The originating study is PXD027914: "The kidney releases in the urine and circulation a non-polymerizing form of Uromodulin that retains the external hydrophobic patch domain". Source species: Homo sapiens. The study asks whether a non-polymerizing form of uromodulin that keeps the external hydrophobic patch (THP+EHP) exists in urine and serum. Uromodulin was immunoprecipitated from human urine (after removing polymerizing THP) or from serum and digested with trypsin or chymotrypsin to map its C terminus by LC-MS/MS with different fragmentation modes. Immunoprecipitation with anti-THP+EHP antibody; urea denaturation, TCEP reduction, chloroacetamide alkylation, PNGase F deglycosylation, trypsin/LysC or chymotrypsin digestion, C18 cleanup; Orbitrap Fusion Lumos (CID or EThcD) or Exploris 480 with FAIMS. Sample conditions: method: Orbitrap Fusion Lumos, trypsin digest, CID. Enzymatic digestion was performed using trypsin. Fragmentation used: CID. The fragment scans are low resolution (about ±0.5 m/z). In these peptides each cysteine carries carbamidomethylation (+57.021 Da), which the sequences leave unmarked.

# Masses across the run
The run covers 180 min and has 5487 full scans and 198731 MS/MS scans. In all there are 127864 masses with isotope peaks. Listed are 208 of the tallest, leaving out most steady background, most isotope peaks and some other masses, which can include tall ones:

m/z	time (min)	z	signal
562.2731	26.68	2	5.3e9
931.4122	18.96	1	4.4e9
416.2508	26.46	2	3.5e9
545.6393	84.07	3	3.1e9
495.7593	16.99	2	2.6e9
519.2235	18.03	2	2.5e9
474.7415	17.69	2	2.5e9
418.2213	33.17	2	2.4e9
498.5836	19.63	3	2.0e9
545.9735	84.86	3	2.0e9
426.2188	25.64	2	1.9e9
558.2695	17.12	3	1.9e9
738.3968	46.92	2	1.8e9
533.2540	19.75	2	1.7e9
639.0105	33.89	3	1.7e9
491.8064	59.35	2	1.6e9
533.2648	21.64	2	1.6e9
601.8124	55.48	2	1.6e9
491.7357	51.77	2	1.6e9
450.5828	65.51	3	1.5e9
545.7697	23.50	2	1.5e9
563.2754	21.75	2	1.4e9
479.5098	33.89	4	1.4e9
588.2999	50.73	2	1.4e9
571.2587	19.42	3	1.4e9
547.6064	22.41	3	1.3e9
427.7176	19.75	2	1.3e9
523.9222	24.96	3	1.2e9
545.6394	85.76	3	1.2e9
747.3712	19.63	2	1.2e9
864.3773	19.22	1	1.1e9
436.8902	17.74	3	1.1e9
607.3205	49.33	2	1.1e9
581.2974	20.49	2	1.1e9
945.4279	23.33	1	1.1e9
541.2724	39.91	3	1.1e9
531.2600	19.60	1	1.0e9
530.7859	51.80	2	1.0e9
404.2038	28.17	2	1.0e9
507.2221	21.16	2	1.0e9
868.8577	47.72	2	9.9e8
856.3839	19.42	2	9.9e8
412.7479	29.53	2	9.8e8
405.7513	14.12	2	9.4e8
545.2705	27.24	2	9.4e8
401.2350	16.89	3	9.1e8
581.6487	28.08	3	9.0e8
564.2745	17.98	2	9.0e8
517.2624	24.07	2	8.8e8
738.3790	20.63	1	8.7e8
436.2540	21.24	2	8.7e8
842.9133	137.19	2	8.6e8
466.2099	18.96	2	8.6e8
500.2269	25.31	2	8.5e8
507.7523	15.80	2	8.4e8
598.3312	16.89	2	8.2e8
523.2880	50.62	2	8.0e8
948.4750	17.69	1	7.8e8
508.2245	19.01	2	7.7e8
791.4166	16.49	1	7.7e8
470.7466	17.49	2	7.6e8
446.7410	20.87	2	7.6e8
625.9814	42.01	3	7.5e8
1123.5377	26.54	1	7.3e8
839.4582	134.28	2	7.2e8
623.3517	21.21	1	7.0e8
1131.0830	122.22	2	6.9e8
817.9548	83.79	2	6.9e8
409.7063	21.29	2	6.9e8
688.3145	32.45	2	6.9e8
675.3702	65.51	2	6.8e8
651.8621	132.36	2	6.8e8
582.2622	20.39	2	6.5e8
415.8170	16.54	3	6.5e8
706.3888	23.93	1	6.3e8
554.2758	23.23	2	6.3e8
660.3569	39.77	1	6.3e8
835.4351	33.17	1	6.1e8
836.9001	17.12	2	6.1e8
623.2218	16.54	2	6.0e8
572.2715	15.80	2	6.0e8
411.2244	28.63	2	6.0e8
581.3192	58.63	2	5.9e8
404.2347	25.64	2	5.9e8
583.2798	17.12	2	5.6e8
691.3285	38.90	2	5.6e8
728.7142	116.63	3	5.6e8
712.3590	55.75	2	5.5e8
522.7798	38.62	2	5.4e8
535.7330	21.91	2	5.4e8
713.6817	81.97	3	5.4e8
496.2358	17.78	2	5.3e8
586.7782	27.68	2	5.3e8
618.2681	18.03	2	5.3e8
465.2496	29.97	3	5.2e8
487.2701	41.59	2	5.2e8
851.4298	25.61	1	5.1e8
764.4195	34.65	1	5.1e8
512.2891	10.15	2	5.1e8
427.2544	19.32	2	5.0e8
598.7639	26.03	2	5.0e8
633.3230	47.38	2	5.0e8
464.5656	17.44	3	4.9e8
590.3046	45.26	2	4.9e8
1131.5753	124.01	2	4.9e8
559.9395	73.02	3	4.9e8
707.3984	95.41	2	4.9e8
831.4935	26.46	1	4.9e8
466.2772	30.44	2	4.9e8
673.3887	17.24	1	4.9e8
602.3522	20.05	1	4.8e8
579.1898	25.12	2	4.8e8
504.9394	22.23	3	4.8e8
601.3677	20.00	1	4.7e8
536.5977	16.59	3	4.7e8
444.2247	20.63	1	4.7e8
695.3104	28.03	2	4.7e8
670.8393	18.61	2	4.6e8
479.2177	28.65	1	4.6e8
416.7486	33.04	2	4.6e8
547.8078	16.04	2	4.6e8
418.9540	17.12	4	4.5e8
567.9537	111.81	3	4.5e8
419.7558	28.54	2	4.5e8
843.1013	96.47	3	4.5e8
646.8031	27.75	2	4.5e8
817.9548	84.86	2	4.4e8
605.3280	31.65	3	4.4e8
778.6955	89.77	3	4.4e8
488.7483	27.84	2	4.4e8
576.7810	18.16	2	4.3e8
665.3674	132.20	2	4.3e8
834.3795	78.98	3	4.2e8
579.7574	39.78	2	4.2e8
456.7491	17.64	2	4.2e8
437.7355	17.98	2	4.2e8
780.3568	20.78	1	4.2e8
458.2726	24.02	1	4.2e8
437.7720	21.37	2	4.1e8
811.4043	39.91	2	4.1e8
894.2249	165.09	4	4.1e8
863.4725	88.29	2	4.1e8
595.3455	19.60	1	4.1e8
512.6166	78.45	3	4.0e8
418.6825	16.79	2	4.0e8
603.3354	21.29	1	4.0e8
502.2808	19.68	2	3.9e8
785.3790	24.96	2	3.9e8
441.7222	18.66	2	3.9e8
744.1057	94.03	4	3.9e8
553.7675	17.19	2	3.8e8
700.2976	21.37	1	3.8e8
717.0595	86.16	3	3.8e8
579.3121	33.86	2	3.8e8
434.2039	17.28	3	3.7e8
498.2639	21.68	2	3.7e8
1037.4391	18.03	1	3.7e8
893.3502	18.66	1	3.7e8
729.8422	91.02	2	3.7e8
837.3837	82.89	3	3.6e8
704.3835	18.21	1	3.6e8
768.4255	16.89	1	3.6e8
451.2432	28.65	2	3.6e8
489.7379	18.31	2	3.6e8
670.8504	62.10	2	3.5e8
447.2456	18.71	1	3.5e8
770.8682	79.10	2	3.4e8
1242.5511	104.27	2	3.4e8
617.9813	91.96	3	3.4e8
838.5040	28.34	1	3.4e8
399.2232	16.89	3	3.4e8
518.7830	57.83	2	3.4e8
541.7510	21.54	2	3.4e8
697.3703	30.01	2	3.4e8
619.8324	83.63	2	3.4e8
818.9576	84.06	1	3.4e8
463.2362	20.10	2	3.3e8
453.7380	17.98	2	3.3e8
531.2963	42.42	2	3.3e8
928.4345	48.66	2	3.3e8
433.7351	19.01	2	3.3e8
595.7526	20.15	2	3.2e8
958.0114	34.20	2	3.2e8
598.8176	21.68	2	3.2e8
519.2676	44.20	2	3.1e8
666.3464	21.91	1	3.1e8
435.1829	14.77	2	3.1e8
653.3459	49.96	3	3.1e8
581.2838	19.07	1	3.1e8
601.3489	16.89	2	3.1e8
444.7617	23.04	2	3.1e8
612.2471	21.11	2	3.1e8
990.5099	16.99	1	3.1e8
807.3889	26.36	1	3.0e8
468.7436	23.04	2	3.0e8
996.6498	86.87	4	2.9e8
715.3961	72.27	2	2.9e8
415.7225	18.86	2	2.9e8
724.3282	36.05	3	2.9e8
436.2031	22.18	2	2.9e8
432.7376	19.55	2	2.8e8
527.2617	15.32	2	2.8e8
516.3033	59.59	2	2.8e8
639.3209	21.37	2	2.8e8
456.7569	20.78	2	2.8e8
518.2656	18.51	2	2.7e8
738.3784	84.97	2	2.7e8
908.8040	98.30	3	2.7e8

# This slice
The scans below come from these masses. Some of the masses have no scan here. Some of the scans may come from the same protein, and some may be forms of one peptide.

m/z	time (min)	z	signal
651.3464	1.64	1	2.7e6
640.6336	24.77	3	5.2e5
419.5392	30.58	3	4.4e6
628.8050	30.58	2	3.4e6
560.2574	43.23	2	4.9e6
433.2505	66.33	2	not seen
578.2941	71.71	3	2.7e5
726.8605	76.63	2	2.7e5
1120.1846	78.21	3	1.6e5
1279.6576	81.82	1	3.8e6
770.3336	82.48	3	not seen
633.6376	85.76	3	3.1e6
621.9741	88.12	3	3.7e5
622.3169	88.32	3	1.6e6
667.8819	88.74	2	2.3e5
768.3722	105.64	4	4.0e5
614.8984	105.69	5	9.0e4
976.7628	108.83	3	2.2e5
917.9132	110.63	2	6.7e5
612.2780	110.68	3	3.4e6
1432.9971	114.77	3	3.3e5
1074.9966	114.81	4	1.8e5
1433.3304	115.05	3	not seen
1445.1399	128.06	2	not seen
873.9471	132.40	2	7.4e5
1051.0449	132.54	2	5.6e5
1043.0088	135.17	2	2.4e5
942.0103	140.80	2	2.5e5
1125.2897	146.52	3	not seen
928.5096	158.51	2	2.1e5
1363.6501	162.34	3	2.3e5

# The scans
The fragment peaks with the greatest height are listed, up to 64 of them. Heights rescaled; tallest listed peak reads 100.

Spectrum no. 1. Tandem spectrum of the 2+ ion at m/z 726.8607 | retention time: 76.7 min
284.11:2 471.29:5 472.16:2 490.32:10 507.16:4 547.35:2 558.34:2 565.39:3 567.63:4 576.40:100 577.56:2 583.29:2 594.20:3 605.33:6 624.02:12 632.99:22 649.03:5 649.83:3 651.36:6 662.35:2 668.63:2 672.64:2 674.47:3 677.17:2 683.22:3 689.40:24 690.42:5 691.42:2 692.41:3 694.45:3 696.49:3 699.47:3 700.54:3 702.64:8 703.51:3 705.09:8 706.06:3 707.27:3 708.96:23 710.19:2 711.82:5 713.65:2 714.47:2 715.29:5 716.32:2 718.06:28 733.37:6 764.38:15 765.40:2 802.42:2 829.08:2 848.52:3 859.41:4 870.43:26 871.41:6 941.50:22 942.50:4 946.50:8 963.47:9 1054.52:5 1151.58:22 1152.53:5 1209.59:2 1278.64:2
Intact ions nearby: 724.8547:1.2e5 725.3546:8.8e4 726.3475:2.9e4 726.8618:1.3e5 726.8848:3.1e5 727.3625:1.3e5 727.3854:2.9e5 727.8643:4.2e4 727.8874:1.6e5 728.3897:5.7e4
Peak assignments:
m/z 576.40: b6-18
m/z 718.06: precursor-18^2+
m/z 689.40: y6
m/z 764.38: b8
m/z 624.02: y13^2+
m/z 490.32: b5-17
m/z 946.50: y9
m/z 651.36: b7
m/z 690.42: y6 13C
m/z 859.41: y8
m/z 507.16: b5
m/z 594.20: b6
m/z 765.40: b8 13C
m/z 1278.64: a13
m/z 1209.59: b12
m/z 577.56: b6-18 13C
m/z 802.42: y7
Suggested sequence: (+43.01)-YGSGVSGIPYGQPK (40%)

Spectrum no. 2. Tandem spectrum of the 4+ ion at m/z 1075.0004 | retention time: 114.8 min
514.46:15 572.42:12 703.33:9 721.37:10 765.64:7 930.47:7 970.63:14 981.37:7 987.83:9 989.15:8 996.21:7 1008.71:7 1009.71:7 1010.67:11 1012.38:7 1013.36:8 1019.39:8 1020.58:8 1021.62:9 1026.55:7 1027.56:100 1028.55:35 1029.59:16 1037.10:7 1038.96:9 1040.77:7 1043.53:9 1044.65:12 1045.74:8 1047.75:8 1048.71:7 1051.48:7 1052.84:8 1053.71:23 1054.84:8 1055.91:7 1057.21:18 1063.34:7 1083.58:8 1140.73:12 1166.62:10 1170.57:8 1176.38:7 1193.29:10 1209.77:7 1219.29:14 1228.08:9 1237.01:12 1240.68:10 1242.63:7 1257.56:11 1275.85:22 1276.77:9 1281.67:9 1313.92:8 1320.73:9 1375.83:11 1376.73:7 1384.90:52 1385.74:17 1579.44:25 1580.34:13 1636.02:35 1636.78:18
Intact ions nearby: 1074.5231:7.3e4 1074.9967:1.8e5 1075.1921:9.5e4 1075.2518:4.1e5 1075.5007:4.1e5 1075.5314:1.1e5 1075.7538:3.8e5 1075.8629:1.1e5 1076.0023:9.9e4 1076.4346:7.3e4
Peak assignments:
m/z 1027.56: y10
m/z 1384.90: b25^2+
m/z 1636.02: b29^2+
m/z 1028.55: y10 13C
m/z 1579.44: b28^2+
m/z 514.46: y10^2+
m/z 1140.73: y11
m/z 1044.65: y27^3+
m/z 572.42: y5
m/z 1375.83: b25-18^2+
m/z 721.37: b8
m/z 1193.29: y31^3+
m/z 1166.62: b12
m/z 1240.68: b23^2+
m/z 1320.73: b24^2+
m/z 703.33: b8-18
m/z 1020.58: b11-18
m/z 981.37: b10
m/z 1009.71: y10-18
m/z 765.64: y14^2+
m/z 1176.38: b22^2+
m/z 930.47: y9
Suggested sequence: YGSGVSGIPYGQPKQENDFNPDECQPYELPDGSVVINAR (90%)

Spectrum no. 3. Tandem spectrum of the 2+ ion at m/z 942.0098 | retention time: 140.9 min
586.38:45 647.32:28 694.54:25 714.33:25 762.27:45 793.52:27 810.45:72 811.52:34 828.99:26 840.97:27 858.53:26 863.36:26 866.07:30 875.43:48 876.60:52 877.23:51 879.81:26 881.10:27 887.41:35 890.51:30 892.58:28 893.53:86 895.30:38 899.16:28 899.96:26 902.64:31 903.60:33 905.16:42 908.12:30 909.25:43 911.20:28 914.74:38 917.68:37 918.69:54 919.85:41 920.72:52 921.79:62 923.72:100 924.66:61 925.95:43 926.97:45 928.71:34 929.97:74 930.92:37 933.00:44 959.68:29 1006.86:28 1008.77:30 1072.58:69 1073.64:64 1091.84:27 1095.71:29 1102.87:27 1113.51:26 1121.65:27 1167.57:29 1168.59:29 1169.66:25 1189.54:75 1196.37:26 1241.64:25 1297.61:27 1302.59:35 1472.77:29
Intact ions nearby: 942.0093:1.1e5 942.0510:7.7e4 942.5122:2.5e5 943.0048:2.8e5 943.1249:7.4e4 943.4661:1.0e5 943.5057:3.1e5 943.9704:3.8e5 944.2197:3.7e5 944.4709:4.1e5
Peak assignments:
m/z 1189.54: y11
m/z 875.43: y8
m/z 762.27: y7
m/z 933.00: precursor-18^2+
m/z 1302.59: y12
m/z 1008.77: b10
m/z 1472.77: y14
m/z 647.32: y6
m/z 1121.65: b11
m/z 793.52: y15^2+
m/z 828.99: y16^2+
m/z 694.54: b7
Suggested sequence: ILAIGLINEALDEGDAQK (90%)

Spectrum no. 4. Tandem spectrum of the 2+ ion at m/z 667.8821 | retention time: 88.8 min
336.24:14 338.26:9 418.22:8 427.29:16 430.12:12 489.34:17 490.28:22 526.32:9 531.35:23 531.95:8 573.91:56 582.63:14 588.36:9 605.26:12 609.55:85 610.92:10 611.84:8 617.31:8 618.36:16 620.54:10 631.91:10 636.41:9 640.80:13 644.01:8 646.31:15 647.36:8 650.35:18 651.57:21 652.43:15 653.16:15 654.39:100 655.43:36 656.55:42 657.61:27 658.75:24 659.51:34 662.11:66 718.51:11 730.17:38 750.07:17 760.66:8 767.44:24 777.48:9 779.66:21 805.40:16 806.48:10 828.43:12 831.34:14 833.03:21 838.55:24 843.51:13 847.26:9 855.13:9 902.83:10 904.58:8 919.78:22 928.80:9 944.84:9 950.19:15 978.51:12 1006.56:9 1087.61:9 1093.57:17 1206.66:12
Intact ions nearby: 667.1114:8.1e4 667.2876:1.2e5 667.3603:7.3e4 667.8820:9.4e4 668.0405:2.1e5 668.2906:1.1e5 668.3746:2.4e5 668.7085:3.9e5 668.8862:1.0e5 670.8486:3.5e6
Peak assignments:
m/z 730.17: b6
m/z 1093.57: y9
m/z 831.34: y7
m/z 843.51: b7
m/z 978.51: y8
m/z 1206.66: y10
m/z 605.26: y5
m/z 718.51: y6
m/z 1087.61: b9
m/z 617.31: b5
Suggested sequence: KLDFIILN(+0.98)ETK (80%)

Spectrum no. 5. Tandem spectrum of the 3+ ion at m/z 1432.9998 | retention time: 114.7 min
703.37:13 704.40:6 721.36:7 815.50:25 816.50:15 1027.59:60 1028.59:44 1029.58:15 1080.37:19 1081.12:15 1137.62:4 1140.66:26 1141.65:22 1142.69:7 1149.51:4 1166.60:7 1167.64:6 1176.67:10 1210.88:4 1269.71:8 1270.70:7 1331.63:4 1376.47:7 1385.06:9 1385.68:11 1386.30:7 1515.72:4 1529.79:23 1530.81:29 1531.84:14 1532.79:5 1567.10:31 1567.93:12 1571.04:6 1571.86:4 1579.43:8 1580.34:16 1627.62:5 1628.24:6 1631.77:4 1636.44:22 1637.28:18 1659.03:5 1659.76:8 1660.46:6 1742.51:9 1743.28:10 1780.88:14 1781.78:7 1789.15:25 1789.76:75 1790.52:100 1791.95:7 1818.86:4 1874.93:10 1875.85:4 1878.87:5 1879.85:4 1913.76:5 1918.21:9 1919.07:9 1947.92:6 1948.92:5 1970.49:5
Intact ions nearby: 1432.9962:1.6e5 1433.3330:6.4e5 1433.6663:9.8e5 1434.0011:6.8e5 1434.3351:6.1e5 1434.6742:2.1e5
Same neutral mass as scan 2, at another charge and at about the same time. The peaks in common include that scan's b8, b12, b25^2+, b28^2+, y10 and y11.
Peak assignments:
m/z 1027.59: y10
m/z 1028.59: y10 13C
m/z 1140.66: y11
m/z 815.50: y8
m/z 1789.15: y31^2+
m/z 1529.79: y14
m/z 1141.65: y11 13C
m/z 1080.37: y19^2+
m/z 816.50: y8 13C
m/z 703.37: b8-18
m/z 1385.06: b25^2+
m/z 1579.43: b28^2+
m/z 1269.71: y12
m/z 1166.60: b12
m/z 721.36: b8
m/z 1270.70: y12 13C
m/z 704.40: b8-18 13C
m/z 1167.64: b12 13C
m/z 1659.03: y29^2+
m/z 1631.77: b16-17
m/z 1210.88: y21^2+
m/z 1149.51: b12-17
Suggested sequence: YGSGVSGIPYGQPKQENDFNPDECQPYELPDGSVVINAR (90%)

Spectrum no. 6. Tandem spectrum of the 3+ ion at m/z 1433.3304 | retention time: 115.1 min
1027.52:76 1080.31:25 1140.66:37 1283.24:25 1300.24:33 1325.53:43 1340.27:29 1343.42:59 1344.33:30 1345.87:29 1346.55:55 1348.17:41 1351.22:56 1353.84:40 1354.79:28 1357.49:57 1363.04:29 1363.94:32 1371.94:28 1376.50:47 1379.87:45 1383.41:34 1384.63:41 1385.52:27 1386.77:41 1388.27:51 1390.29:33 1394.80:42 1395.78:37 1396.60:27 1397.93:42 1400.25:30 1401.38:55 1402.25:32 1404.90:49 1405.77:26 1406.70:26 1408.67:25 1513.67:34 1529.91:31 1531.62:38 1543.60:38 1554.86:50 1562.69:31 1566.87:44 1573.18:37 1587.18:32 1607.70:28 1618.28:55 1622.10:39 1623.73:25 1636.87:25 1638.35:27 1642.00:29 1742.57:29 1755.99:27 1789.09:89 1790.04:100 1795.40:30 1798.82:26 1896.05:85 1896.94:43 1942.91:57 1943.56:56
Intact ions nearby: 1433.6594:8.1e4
Peak assignments:
m/z 1027.52: y10
m/z 1566.87: y27^2+
m/z 1325.53: y23^2+
m/z 1140.66: y11
m/z 1390.29: y24^2+
m/z 1529.91: y14
m/z 1742.57: b31^2+
m/z 1080.31: y19^2+
Suggested sequence: YGSGVSGIPYGQPKQENDFN(+0.98)PDECQPYELPDGSVVINAR (20%); YGSGVSGIPYGQPKQEN(+0.98)DFNPDECQPYELPDGSVVINAR (15%); YGSGVSGIPYGQPKQENDFNPDECQPYELPDGSVVINAR picked at isotope +1 (10%); YGSGVSGIPYGQPKQENDFNPDECQ(+0.98)PYELPDGSVVINAR (10%)

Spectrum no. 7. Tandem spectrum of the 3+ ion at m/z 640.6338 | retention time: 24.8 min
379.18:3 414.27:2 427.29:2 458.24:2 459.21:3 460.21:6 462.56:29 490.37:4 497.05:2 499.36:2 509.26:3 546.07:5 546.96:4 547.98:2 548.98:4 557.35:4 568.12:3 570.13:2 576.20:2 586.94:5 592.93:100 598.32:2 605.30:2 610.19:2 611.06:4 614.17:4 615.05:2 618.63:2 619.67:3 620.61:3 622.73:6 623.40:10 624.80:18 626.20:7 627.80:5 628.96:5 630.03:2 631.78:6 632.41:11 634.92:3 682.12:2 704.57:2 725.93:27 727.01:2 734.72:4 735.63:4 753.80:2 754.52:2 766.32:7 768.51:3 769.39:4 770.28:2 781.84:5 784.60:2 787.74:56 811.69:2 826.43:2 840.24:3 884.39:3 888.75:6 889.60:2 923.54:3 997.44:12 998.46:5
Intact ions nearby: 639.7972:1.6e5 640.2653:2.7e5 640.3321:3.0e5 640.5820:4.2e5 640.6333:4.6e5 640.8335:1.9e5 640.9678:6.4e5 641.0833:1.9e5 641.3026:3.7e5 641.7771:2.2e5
Peak assignments:
m/z 592.93: y19^3+
m/z 462.56: y9^2+
m/z 624.80: b15^2+
m/z 997.44: b12
m/z 460.21: y4
m/z 998.46: b12 13C
m/z 557.35: y5
m/z 769.39: y7
m/z 499.36: b12^2+
m/z 770.28: y7 13C
Suggested sequence: GSPGN(+0.98)GSSHSGAPGPDPTLAR (75%)

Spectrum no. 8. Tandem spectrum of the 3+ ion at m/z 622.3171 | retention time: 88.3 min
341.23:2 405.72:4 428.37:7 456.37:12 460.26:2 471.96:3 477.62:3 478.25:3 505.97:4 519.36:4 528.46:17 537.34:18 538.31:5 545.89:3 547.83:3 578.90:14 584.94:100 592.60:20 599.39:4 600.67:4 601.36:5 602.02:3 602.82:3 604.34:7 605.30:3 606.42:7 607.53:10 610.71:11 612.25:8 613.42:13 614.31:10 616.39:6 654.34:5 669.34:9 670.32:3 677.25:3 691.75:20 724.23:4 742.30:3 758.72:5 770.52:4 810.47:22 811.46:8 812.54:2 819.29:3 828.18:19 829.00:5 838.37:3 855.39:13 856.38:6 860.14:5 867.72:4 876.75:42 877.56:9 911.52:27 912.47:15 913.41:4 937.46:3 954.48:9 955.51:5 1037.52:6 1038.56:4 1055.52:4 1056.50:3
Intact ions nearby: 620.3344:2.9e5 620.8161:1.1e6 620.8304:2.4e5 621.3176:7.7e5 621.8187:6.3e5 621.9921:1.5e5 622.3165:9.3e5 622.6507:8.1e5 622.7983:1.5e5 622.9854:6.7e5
Peak assignments:
m/z 584.94: y15^3+
m/z 876.75: y15^2+
m/z 911.52: y8
m/z 810.47: y7
m/z 828.18: y14^2+
m/z 537.34: y5
m/z 528.46: b9^2+
m/z 912.47: y8 13C
m/z 855.39: b7
m/z 456.37: y8^2+
m/z 954.48: b8
m/z 669.34: b6
m/z 612.25: b10-18^2+
m/z 811.46: y7 13C
m/z 1037.52: b9-18
m/z 856.38: b7 13C
m/z 955.51: b8 13C
m/z 538.31: y5 13C
m/z 505.97: y9^2+
m/z 1038.56: b9-18 13C
m/z 770.52: y13^2+
m/z 1055.52: b9
m/z 1056.50: b9 13C
m/z 670.32: b6 13C
m/z 838.37: b7-17
m/z 341.23: y3
Suggested sequence: IPN(+0.98)NTQWVTWSPVGHK (65%); IPNN(+0.98)TQWVTWSPVGHK (25%); IPNNTQ(+0.98)WVTWSPVGHK (10%)
These differ only in where the modification sits.

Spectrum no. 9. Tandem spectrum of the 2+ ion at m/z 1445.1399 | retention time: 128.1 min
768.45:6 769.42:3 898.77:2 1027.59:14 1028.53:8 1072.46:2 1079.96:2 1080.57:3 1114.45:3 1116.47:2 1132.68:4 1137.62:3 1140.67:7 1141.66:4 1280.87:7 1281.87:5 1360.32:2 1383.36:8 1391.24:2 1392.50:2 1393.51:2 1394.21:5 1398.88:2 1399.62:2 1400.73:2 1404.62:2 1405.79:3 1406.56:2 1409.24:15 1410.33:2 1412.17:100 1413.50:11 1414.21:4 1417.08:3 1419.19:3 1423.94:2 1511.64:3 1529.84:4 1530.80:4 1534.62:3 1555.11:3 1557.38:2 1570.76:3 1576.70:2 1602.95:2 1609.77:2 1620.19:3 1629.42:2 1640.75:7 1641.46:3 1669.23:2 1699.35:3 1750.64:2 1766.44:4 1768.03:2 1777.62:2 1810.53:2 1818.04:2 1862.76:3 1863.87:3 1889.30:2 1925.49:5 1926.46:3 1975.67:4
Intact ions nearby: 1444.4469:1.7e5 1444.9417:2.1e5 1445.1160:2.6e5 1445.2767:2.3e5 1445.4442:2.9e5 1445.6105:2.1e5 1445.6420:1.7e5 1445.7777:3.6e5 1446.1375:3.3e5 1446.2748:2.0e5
Relative to scan 5, the neutral mass is about 1407.71 Da lighter. Shared peaks include that scan's y10, y11 and y14.
Peak assignments:
m/z 1027.59: y10
m/z 1028.53: y10 13C
m/z 1140.67: y11
m/z 1529.84: y14
m/z 1141.66: y11 13C
m/z 1530.80: y14 13C
m/z 1862.76: b15
m/z 1863.87: b15 13C
m/z 1360.32: b11
m/z 1072.46: b9
m/z 1818.04: y16
Suggested sequence: (-17.03)-QENDFNPDECQPYELPDGSVVINAR (90%)

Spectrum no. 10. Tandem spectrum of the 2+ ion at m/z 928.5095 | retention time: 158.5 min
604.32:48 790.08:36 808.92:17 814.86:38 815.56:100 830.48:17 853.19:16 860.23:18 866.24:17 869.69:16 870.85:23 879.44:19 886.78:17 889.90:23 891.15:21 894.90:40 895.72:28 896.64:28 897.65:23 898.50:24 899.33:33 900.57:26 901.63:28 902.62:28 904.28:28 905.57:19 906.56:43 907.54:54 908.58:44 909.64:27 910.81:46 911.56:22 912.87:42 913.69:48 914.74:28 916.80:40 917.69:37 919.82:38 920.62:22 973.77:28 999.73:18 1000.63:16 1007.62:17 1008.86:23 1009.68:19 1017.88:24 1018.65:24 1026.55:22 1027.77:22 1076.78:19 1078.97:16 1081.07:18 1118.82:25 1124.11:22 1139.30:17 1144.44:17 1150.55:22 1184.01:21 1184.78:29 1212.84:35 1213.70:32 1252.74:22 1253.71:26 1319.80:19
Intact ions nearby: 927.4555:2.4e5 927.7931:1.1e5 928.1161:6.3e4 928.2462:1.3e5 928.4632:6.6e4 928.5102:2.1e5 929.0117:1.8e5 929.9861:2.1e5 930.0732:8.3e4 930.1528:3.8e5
Peak assignments:
m/z 604.32: y5
m/z 919.82: precursor-18^2+
m/z 814.86: y14^2+
m/z 898.50: b8
m/z 1026.55: b9
m/z 1252.74: b11
m/z 1319.80: y11
m/z 830.48: y7
Suggested sequence: VQPLVTMEQLLWVSGR (40%)

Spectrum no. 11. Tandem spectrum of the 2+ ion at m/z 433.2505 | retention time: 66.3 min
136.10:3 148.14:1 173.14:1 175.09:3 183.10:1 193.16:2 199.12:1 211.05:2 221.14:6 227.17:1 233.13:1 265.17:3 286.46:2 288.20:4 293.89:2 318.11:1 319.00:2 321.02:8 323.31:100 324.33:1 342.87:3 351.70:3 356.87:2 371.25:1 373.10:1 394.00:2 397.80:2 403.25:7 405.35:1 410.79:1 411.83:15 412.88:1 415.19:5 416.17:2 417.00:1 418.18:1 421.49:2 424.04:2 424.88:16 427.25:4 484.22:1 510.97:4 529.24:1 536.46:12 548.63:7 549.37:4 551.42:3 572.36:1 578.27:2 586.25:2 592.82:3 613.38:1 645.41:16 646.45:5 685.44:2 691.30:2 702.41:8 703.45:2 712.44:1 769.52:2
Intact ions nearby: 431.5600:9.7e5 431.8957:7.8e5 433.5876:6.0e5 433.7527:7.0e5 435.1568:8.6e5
Peak assignments:
m/z 323.31: y5^2+
m/z 645.41: y5
m/z 702.41: y6
m/z 403.25: a4
m/z 221.14: b2
m/z 646.45: y5 13C
m/z 288.20: y2
m/z 351.70: y6^2+
m/z 175.09: y1
m/z 578.27: b5
m/z 685.44: y6-17
m/z 703.45: y6 13C
Suggested sequence: YGPLFLR (95%)

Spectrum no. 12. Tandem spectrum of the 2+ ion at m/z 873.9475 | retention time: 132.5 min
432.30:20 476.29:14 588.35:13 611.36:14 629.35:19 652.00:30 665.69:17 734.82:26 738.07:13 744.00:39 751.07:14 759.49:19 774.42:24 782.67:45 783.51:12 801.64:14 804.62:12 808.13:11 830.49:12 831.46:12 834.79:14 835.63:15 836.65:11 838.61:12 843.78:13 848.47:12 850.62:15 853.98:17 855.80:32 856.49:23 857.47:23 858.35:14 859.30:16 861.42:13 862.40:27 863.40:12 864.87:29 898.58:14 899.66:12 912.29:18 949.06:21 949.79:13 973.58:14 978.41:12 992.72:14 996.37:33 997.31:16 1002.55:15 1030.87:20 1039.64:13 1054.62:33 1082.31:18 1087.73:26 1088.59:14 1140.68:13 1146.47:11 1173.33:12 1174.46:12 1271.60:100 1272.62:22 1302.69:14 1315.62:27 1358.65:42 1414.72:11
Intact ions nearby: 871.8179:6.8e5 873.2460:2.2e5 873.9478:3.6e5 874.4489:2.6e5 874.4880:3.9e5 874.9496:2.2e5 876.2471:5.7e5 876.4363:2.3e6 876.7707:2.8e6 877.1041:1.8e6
Peak assignments:
m/z 1271.60: y11
m/z 1358.65: y12
m/z 744.00: y13^2+
m/z 864.87: precursor-18^2+
m/z 1315.62: b12
m/z 774.42: y6
m/z 1272.62: y11 13C
m/z 432.30: y3
m/z 1002.55: y8
m/z 476.29: b4
m/z 973.58: b9
m/z 588.35: y5
m/z 1174.46: y10
m/z 1414.72: b13
Suggested sequence: IFQSPGDEVWGVVWK (99%)

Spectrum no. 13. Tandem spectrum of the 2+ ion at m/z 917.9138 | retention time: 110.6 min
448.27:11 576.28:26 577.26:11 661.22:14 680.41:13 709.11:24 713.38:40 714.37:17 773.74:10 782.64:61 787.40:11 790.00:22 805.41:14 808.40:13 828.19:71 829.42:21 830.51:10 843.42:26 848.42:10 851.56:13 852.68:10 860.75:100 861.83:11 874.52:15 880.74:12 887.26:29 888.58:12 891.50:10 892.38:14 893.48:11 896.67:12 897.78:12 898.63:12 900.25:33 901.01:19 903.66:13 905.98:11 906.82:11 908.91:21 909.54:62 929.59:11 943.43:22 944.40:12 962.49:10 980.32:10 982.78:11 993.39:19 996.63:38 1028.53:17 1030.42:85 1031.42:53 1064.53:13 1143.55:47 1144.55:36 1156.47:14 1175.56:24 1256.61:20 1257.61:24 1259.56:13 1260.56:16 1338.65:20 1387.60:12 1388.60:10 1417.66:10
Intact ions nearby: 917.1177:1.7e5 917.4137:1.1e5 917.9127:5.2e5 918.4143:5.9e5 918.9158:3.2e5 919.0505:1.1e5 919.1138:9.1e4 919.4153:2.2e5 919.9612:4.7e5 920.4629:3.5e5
Peak assignments:
m/z 860.75: y15^2+
m/z 1030.42: y9
m/z 828.19: y7
m/z 782.64: y13^2+
m/z 1031.42: y9 13C
m/z 1143.55: y10
m/z 713.38: y6
m/z 1144.55: y10 13C
m/z 576.28: y5
m/z 943.43: y8
m/z 908.91: precursor-18^2+
m/z 1256.61: y11
m/z 714.37: y6 13C
m/z 892.38: b8
m/z 805.41: b7
m/z 1259.56: b11
m/z 944.40: y8 13C
m/z 1387.60: b13
m/z 577.26: y5 13C
m/z 448.27: y3
m/z 787.40: b7-18
m/z 1388.60: b13 13C
Suggested sequence: DGVFCLLSDDHGASWR (99%)

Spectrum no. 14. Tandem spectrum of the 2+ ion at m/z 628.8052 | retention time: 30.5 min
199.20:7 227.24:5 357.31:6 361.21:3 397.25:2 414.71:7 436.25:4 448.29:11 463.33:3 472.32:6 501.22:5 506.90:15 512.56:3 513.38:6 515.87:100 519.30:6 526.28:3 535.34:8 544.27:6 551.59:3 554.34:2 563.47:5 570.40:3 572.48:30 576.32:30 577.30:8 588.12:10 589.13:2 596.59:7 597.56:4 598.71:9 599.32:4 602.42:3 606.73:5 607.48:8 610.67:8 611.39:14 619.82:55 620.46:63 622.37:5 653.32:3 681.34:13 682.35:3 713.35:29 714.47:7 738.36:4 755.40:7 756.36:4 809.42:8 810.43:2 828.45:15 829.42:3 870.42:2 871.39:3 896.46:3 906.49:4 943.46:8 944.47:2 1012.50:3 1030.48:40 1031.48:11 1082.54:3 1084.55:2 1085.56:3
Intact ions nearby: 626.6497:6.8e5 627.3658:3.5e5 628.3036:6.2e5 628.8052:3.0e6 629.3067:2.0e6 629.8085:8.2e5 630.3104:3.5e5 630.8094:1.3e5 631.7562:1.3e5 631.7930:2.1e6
Relative to scan 13, this peptide measures about 578.22 Da lighter. The peaks in common include scan 13's y3, y5, y6, y7, y8 and y9. Shifted by that mass: that scan's b7 to 227.24 (b2 here), b11 to 681.34 (b6 here), b13 to 809.42 (b8 here).
Peak assignments:
m/z 515.87: y9^2+
m/z 619.82: precursor-18^2+
m/z 1030.48: y9
m/z 576.32: y5
m/z 572.48: y10^2+
m/z 713.35: y6
m/z 828.45: y7
m/z 506.90: y9-18^2+
m/z 681.34: b6
m/z 448.29: y3
m/z 1031.48: y9 13C
m/z 809.42: b8
m/z 943.46: y8
m/z 577.30: y5 13C
m/z 414.71: y7^2+
m/z 714.47: y6 13C
m/z 199.20: a2
m/z 357.31: y6^2+
m/z 472.32: y8^2+
m/z 519.30: y4
m/z 544.27: b5
m/z 227.24: b2
m/z 501.22: y4-18
m/z 738.36: b7
m/z 653.32: a6
m/z 1012.50: y9-18
m/z 361.21: y2
m/z 829.42: y7 13C
m/z 682.35: b6 13C
m/z 896.46: b9
m/z 526.28: b5-18
m/z 1082.54: b10
m/z 944.47: y8 13C
Suggested sequence: LLSDDHGASWR (99%)

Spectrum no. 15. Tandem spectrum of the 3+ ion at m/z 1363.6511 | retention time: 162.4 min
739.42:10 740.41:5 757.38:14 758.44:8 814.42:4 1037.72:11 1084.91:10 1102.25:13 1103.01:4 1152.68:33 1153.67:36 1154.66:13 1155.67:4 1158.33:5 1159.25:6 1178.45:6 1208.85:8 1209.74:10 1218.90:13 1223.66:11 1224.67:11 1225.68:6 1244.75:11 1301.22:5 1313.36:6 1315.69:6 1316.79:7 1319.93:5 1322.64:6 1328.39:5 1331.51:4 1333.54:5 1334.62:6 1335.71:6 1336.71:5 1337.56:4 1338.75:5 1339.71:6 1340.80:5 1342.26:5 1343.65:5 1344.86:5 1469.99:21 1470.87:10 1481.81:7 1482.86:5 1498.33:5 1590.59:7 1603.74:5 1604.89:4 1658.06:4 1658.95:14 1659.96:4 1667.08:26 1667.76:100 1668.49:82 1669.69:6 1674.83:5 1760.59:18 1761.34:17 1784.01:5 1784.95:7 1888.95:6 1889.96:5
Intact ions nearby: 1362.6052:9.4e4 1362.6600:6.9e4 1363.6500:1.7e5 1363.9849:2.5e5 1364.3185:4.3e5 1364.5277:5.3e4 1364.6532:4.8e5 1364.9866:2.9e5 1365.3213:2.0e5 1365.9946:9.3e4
Peak assignments:
m/z 1152.68: y9
m/z 1667.08: y31^2+ or y14
m/z 757.38: b6
m/z 1223.66: y10
m/z 739.42: b6-18
m/z 758.44: b6 13C
m/z 1208.85: y21^2+
m/z 1315.69: b12
m/z 1158.33: y20^2+
m/z 814.42: y6
Suggested sequence: ETVQLWPGPSGYSSLATLEGSM(+15.99)DGEEQAPQLYVLYEK (90%)

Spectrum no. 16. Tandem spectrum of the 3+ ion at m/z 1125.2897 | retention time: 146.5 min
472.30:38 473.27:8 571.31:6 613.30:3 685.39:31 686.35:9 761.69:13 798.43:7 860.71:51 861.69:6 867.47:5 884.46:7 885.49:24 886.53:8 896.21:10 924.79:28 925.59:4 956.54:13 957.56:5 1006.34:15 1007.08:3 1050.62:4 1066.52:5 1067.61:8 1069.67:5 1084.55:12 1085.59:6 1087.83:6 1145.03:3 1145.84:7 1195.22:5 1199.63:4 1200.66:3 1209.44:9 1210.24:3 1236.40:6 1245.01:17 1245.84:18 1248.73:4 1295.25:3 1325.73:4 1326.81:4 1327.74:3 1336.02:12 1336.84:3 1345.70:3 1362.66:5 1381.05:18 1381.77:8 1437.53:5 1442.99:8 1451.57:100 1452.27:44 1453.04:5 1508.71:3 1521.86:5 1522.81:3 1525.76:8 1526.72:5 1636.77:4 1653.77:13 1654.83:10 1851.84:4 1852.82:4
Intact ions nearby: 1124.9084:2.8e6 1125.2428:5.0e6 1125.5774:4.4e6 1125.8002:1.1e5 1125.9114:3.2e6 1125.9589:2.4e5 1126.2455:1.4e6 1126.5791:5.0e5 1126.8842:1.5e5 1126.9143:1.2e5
Peak assignments:
m/z 1451.57: b25^2+
m/z 860.71: y15^2+
m/z 1452.27: y25^2+
m/z 472.30: y4
m/z 685.39: b6
m/z 1245.84: b21^2+
m/z 1006.34: y26^3+
m/z 1653.77: b14
m/z 1654.83: b14 13C
m/z 686.35: b6 13C
m/z 1442.99: b25-18^2+
m/z 473.27: y4 13C
m/z 884.46: b15^2+
m/z 798.43: b7
m/z 1066.52: b18^2+
Suggested sequence: EEVITLIRSNQQLENDLNLMDIKIGLLVK, carrying a sodium ion in place of a proton (+21.982 Da) at an undetermined site (40%)

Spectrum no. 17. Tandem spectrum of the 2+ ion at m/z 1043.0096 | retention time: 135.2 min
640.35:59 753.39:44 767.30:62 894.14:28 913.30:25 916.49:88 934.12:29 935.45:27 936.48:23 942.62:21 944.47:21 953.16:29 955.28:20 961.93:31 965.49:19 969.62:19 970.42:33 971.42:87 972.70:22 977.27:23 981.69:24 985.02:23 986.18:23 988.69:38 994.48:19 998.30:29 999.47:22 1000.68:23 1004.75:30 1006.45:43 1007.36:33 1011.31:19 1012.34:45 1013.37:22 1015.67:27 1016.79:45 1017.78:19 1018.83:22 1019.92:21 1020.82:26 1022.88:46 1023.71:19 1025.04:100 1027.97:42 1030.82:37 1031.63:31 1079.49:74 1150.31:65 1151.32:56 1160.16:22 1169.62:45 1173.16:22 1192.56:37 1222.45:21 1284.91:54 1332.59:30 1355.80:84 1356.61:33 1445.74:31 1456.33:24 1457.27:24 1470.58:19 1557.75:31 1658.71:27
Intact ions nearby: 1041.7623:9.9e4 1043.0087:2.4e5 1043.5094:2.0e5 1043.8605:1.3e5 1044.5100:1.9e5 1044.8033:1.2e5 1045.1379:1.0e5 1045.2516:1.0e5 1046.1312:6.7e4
Peak assignments:
m/z 916.49: y7
m/z 1355.80: y10
m/z 1079.49: y8
m/z 640.35: y5
m/z 1169.62: b10
m/z 753.39: y6
m/z 1006.45: b9
m/z 1192.56: y9
m/z 1007.36: b9 13C
m/z 1356.61: y10 13C
m/z 1557.75: y12
m/z 1445.74: b12
m/z 1332.59: b11
m/z 1658.71: y13
m/z 1470.58: y11
Suggested sequence: IEALTSDYLYYISNEYK (99%)

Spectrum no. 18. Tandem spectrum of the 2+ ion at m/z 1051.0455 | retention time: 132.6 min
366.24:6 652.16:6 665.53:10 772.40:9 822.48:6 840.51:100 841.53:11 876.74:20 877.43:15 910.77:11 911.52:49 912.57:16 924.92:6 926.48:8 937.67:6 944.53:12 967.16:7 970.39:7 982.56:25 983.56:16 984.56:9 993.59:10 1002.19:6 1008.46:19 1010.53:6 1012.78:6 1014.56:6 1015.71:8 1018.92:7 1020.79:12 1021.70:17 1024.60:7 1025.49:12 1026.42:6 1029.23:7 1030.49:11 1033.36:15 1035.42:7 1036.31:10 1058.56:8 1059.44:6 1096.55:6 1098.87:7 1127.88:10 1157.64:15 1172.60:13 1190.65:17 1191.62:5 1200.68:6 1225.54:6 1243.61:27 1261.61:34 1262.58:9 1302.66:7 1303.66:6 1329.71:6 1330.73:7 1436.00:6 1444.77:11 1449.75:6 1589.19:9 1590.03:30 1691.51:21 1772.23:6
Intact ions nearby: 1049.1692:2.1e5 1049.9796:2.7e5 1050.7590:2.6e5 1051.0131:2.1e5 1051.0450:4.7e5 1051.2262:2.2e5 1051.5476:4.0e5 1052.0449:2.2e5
Peak assignments:
m/z 840.51: y9
m/z 911.52: y10
m/z 1261.61: b12
m/z 1243.61: b12-18
m/z 1190.65: b11
m/z 912.57: y10 13C
m/z 1157.64: y12
m/z 1172.60: b11-18
m/z 1025.49: b10-18
m/z 944.53: b9
m/z 1444.77: y15
m/z 841.53: y9 13C
m/z 993.59: y20^2+
m/z 1262.58: b12 13C
m/z 1058.56: y11
m/z 926.48: b9-18
m/z 1330.73: a13
m/z 1059.44: y11 13C
m/z 1026.42: b10-18 13C
m/z 822.48: y9-18
m/z 1191.62: b11 13C
Suggested sequence: N(+0.98)LSLDIGTEVFAPGPGSGIQK (90%)

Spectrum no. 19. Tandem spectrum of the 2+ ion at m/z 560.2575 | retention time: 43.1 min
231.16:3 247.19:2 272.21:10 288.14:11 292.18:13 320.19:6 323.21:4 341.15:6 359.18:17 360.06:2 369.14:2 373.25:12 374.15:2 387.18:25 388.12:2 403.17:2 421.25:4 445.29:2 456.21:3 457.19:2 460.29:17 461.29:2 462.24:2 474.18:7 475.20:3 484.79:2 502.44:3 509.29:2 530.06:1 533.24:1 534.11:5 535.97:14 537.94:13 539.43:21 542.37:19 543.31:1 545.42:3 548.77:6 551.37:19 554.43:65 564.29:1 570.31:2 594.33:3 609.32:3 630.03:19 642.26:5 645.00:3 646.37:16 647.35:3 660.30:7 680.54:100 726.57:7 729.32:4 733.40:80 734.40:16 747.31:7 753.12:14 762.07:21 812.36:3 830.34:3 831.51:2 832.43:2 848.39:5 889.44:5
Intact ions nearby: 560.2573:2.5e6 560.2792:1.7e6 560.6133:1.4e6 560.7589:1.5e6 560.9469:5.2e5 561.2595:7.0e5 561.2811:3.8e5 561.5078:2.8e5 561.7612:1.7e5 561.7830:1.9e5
Peak assignments:
m/z 733.40: y6
m/z 387.18: b4
m/z 551.37: precursor-18^2+
m/z 460.29: y4
m/z 359.18: a4
m/z 646.37: y5
m/z 734.40: y6 13C
m/z 373.25: y3
m/z 288.14: b3
m/z 272.21: y2
m/z 660.30: b6
m/z 474.18: b5
m/z 747.31: b7
m/z 642.26: b6-18
m/z 848.39: b8
m/z 889.44: y8
m/z 729.32: b7-18
m/z 231.16: b2
m/z 456.21: b5-18
m/z 647.35: y5 13C
m/z 475.20: b5 13C
m/z 830.34: b8-18
m/z 461.29: y4 13C
m/z 445.29: y8^2+
m/z 388.12: b4 13C
m/z 369.14: b4-18
m/z 374.15: y3 13C
m/z 831.51: b8-18 13C
Suggested sequence: DDGVSWSTPR (99%)

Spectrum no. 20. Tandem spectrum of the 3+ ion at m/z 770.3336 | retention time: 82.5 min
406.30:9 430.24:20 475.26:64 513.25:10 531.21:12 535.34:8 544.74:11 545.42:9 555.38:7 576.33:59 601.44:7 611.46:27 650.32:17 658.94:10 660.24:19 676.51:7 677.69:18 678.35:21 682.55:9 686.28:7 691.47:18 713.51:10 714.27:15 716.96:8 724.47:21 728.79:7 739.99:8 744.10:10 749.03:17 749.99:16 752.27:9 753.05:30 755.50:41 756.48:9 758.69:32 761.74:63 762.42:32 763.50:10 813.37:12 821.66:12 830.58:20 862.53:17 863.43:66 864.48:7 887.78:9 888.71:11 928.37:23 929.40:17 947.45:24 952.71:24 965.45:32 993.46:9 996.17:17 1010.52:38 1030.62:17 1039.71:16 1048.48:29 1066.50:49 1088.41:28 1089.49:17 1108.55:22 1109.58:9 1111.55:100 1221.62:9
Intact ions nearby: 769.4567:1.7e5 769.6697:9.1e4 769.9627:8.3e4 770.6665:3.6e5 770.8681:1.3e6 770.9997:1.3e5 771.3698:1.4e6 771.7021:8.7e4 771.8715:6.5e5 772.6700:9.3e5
Peak assignments:
m/z 1088.41: y9
m/z 611.46: b10^2+
m/z 952.71: b15^2+
m/z 928.37: y8
m/z 1108.55: b9
m/z 724.47: y12^2+
m/z 830.58: b13^2+
m/z 691.47: b11^2+
m/z 862.53: b7
m/z 996.17: b16^2+
m/z 1030.62: b17-18^2+
m/z 650.32: y6
m/z 929.40: y8 13C
m/z 749.03: b12^2+
m/z 1089.49: y9 13C
m/z 1039.71: b17^2+
m/z 813.37: y7
m/z 544.74: y9^2+
m/z 513.25: b4
m/z 658.94: y11^2+
m/z 993.46: b8
m/z 1221.62: b10
m/z 887.78: b14^2+
m/z 406.30: y4
m/z 682.55: b11-18^2+
m/z 1109.58: b9 13C
m/z 535.34: y5
m/z 739.99: b12-18^2+
m/z 676.51: b5
m/z 601.44: y10^2+
Suggested sequence: RIQN(+0.98)YSVMDICDYDESSGR (70%); RIQ(+0.98)NYSVMDICDYDESSGR (25%)
These differ only in where the modification sits.

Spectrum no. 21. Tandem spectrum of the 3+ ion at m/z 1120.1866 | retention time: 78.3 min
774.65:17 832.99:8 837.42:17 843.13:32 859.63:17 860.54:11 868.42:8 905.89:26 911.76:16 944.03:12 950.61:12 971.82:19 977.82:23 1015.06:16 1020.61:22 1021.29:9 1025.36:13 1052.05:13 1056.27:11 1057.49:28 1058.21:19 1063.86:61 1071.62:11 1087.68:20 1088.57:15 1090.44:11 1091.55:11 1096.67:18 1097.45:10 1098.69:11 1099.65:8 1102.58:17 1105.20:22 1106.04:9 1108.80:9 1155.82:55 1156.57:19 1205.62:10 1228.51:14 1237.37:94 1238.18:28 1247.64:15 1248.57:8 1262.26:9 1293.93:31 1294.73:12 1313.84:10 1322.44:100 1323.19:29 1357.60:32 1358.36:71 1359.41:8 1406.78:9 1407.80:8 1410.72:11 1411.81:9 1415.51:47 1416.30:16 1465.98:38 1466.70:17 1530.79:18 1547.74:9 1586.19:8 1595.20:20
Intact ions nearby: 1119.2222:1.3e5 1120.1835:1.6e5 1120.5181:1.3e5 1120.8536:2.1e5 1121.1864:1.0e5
Peak assignments:
m/z 1322.44: y21^2+
m/z 1237.37: y19^2+
m/z 1063.86: y26^3+
m/z 1155.82: y18^2+
m/z 1415.51: y23^2+
m/z 1465.98: y24^2+
m/z 1357.60: y22^2+
m/z 843.13: y13^2+
m/z 1293.93: y20^2+
m/z 1105.20: y17^2+
m/z 1087.68: y9
m/z 837.42: y7
m/z 911.76: y14^2+
m/z 1247.64: y10
m/z 1088.57: y9 13C
m/z 1025.36: y16^2+
m/z 944.03: y23^3+
m/z 950.61: y8
m/z 1410.72: y11
m/z 1411.81: y11 13C
m/z 1547.74: y12
m/z 868.42: b9-18
m/z 1248.57: y10 13C
Suggested sequence: AVEETDAGLYTCNLHHHYCHLYESLAVR (99%)

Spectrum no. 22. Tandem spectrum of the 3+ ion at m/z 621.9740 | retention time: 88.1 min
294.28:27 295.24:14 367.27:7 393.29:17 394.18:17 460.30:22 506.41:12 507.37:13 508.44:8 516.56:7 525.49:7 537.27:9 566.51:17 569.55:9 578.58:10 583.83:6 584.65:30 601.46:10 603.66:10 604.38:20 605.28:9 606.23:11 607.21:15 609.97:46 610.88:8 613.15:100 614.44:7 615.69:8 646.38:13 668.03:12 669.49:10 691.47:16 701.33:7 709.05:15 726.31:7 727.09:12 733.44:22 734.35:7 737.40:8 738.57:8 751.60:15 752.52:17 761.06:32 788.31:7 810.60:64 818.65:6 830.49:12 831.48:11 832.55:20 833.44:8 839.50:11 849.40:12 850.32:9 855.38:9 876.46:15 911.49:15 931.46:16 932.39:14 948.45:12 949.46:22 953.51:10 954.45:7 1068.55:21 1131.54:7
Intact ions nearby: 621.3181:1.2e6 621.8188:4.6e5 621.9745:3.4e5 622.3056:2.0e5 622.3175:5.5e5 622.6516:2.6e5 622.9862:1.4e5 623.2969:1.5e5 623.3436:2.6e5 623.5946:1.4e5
Against scan 19, this peptide measures about 744.40 Da heavier. Recurring here: that scan's y4, y5 and y6. Moved by the same mass: scan 19's b4 to 1131.54 (b10 here).
Peak assignments:
m/z 810.60: y14^2+
m/z 609.97: b11^2+
m/z 761.06: y13^2+
m/z 460.30: y4
m/z 733.44: y6
m/z 832.55: y7
m/z 566.51: b10^2+
m/z 646.38: y5
m/z 668.03: y12^2+
m/z 578.58: y15^3+
m/z 833.44: y7 13C
m/z 1131.54: b10
m/z 367.27: y6^2+
m/z 734.35: y6 13C
Suggested sequence: MLVWSKDDGVSWSTPR (90%)

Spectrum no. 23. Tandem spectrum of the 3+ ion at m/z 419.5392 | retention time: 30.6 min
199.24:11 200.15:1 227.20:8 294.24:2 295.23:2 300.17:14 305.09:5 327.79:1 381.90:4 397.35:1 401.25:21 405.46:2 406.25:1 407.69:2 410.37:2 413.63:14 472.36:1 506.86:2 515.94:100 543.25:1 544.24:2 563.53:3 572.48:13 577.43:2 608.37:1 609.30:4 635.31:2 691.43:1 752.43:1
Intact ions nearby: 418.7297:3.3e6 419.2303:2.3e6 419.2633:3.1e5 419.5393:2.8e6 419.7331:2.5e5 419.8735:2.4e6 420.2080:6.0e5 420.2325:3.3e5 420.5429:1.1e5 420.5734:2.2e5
Same neutral mass as scan 14, at another charge and at about the same time. Shared peaks include scan 14's b2, b5, y9^2+ and y10^2+.
Peak assignments:
m/z 515.94: y9^2+
m/z 401.25: a4
m/z 413.63: precursor-18^3+
m/z 572.48: y10^2+
m/z 199.24: a2
m/z 227.20: b2
m/z 381.90: y10^3+
m/z 506.86: y9-18^2+
m/z 544.24: b5
Suggested sequence: LLSDDHGASWR (99%)

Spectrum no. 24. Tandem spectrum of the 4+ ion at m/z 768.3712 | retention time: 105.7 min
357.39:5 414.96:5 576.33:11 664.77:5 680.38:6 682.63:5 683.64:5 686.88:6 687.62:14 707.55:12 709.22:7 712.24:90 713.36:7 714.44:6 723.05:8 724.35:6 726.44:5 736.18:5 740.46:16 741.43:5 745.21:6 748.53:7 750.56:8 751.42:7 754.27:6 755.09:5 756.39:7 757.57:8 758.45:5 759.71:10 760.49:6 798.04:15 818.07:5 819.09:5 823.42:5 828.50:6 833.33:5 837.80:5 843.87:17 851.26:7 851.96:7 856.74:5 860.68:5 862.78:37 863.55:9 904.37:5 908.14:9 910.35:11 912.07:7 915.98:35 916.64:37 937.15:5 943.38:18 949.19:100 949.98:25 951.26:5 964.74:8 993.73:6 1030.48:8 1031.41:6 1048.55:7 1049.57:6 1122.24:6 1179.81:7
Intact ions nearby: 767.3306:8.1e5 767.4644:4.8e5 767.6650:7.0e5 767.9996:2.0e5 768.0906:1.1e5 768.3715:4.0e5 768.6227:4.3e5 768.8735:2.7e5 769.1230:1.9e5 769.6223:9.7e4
Against scan 13, the neutral mass is about 1235.64 Da heavier. Shared peaks include that scan's y5, y7, y8, y9 and y15^2+.
Peak assignments:
m/z 949.19: y25^3+
m/z 862.78: y23^3+
m/z 915.98: y24^3+
m/z 943.38: y8
m/z 843.87: y22^3+
m/z 798.04: y21^3+
m/z 707.55: y18^3+
m/z 576.33: y5
m/z 908.14: b16^2+
m/z 964.74: b17^2+
m/z 1030.48: y9
m/z 1179.81: b21^2+
m/z 1122.24: b20^2+
m/z 828.50: y7
m/z 1031.41: y9 13C
m/z 680.38: b6
m/z 860.68: y15^2+
Suggested sequence: LIVCGHGTLERDGVFCLLSDDHGASWR (99%)

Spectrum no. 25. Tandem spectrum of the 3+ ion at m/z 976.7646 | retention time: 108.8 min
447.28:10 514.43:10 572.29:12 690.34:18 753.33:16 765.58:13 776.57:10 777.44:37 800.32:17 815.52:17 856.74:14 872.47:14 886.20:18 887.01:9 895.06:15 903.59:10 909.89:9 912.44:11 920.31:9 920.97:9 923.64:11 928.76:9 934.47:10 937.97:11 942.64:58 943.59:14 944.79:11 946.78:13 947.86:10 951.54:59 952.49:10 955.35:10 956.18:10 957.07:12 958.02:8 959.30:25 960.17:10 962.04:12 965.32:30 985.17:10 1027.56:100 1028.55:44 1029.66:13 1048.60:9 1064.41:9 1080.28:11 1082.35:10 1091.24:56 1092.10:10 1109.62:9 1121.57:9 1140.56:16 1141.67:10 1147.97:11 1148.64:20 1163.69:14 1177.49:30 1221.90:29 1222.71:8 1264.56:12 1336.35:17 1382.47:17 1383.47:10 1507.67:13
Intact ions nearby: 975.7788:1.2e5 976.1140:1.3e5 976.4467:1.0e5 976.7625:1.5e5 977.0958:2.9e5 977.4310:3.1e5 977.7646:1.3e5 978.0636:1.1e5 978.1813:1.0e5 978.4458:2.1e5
Peak assignments: no assignments
Suggested sequence: no reliable match

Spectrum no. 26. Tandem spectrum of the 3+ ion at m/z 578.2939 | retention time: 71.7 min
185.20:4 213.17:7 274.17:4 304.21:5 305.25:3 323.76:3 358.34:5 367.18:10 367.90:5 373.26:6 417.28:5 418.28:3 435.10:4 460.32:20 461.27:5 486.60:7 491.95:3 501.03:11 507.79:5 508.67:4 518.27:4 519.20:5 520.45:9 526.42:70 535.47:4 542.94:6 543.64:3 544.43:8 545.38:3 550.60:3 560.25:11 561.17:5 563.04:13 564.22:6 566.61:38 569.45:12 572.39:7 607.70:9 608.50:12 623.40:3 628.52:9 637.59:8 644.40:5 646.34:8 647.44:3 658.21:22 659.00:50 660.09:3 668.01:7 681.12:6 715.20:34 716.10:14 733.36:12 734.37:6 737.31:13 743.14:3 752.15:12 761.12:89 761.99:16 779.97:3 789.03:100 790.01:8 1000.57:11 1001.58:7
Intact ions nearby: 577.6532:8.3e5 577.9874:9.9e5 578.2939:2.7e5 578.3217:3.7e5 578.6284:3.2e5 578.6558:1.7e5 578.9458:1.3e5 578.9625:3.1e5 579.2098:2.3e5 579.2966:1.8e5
Compared with scan 22, this peptide measures about 131.04 Da lighter. Shared peaks include that scan's y4, y5, y6, y6^2+, y12^2+ and y13^2+. Shifted by that mass, divided by the ion's charge: scan 22's b10 to 1000.57 (b9 here), b10^2+ to 501.03 (b9^2+ here), b11^2+ to 544.43 (b10^2+ here).
Peak assignments:
m/z 761.12: y13^2+
m/z 659.00: y12-18^2+
m/z 460.32: y4
m/z 733.36: y6
m/z 1000.57: b9
m/z 501.03: b9^2+
m/z 560.25: y10^2+
m/z 367.18: y6^2+
m/z 628.52: b11-18^2+ or y5-18
m/z 646.34: y5
m/z 544.43: b10^2+
m/z 637.59: b11^2+
m/z 668.01: y12^2+
m/z 213.17: b2
m/z 1001.58: b9 13C
m/z 373.26: y3
m/z 734.37: y6 13C
m/z 461.27: y4 13C
m/z 185.20: a2
m/z 779.97: b14^2+
m/z 647.44: y5 13C
Suggested sequence: LVWSKDDGVSWSTPR (99%)

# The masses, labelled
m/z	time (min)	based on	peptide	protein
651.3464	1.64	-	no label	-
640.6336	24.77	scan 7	GSPGN(+0.98)GSSHSGAPGPDPTLAR (uncertain)	MXRA8, if the peptide is right
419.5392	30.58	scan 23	LLSDDHGASWR	NEU1
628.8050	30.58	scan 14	LLSDDHGASWR	NEU1
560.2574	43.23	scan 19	DDGVSWSTPR	NEU1
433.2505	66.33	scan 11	YGPLFLR	MXRA8
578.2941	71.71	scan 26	LVWSKDDGVSWSTPR	NEU1
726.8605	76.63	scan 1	(+43.01)-YGSGVSGIPYGQPK (only a guess)	NEU1, if the peptide is right
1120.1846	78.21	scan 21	AVEETDAGLYTCNLHHHYCHLYESLAVR	MXRA8
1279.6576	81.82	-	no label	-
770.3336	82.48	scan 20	RIQN(+0.98)YSVMDICDYDESSGR (site uncertain)	DPP4
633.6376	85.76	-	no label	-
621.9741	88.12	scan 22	MLVWSKDDGVSWSTPR	NEU1
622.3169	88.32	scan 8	IPN(+0.98)NTQWVTWSPVGHK (site uncertain)	DPP4
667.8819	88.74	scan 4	KLDFIILN(+0.98)ETK (uncertain)	DPP4, if the peptide is right
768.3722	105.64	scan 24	LIVCGHGTLERDGVFCLLSDDHGASWR	NEU1
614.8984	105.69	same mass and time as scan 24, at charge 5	LIVCGHGTLERDGVFCLLSDDHGASWR	NEU1
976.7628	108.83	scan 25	no label	-
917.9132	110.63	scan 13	DGVFCLLSDDHGASWR	NEU1
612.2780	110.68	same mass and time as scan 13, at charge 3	DGVFCLLSDDHGASWR	NEU1
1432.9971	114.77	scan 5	YGSGVSGIPYGQPKQENDFNPDECQPYELPDGSVVINAR	NEU1
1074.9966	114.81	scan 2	YGSGVSGIPYGQPKQENDFNPDECQPYELPDGSVVINAR	NEU1
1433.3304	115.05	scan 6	YGSGVSGIPYGQPKQENDFN(+0.98)PDECQPYELPDGSVVINAR (only a guess)	NEU1, if the peptide is right
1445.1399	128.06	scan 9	(-17.03)-QENDFNPDECQPYELPDGSVVINAR	NEU1
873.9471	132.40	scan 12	IFQSPGDEVWGVVWK	GGCT
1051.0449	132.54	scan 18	N(+0.98)LSLDIGTEVFAPGPGSGIQK	NEU1
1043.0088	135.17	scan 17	IEALTSDYLYYISNEYK	DPP4
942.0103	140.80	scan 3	ILAIGLINEALDEGDAQK	IQGAP1
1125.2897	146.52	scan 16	EEVITLIRSNQQLENDLNLMDIKIGLLVK, carrying a sodium ion in place of a proton (+21.982 Da) at an undetermined site (only a guess)	IQGAP1, if the peptide is right
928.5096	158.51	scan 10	VQPLVTMEQLLWVSGR (only a guess)	NEU1, if the peptide is right
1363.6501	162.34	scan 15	ETVQLWPGPSGYSSLATLEGSM(+15.99)DGEEQAPQLYVLYEK	NEU1

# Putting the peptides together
- Scans 2, 5, 9, 13, 14, 15, 18, 19, 22, 23, 24 and 26: 10 peptides of Sialidase-1 (NEU1, Q99519). These scans cover residues 170-206, 215-280 and 359-395 of its 415 residues. Scans 1, 6 and 10 may belong here too.
- Scans 8, 17 and 20: 3 peptides of Dipeptidyl peptidase 4 (DPP4, P27487). These scans cover residues 148-163, 318-336 and 407-423 of its 766 residues. Scan 4 may belong here too.
- Scans 11 and 21: 2 peptides of Matrix remodeling-associated protein 8 (MXRA8, Q9BRK3). These scans cover residues 126-153 and 234-240 of its 442 residues. Scan 7 may belong here too.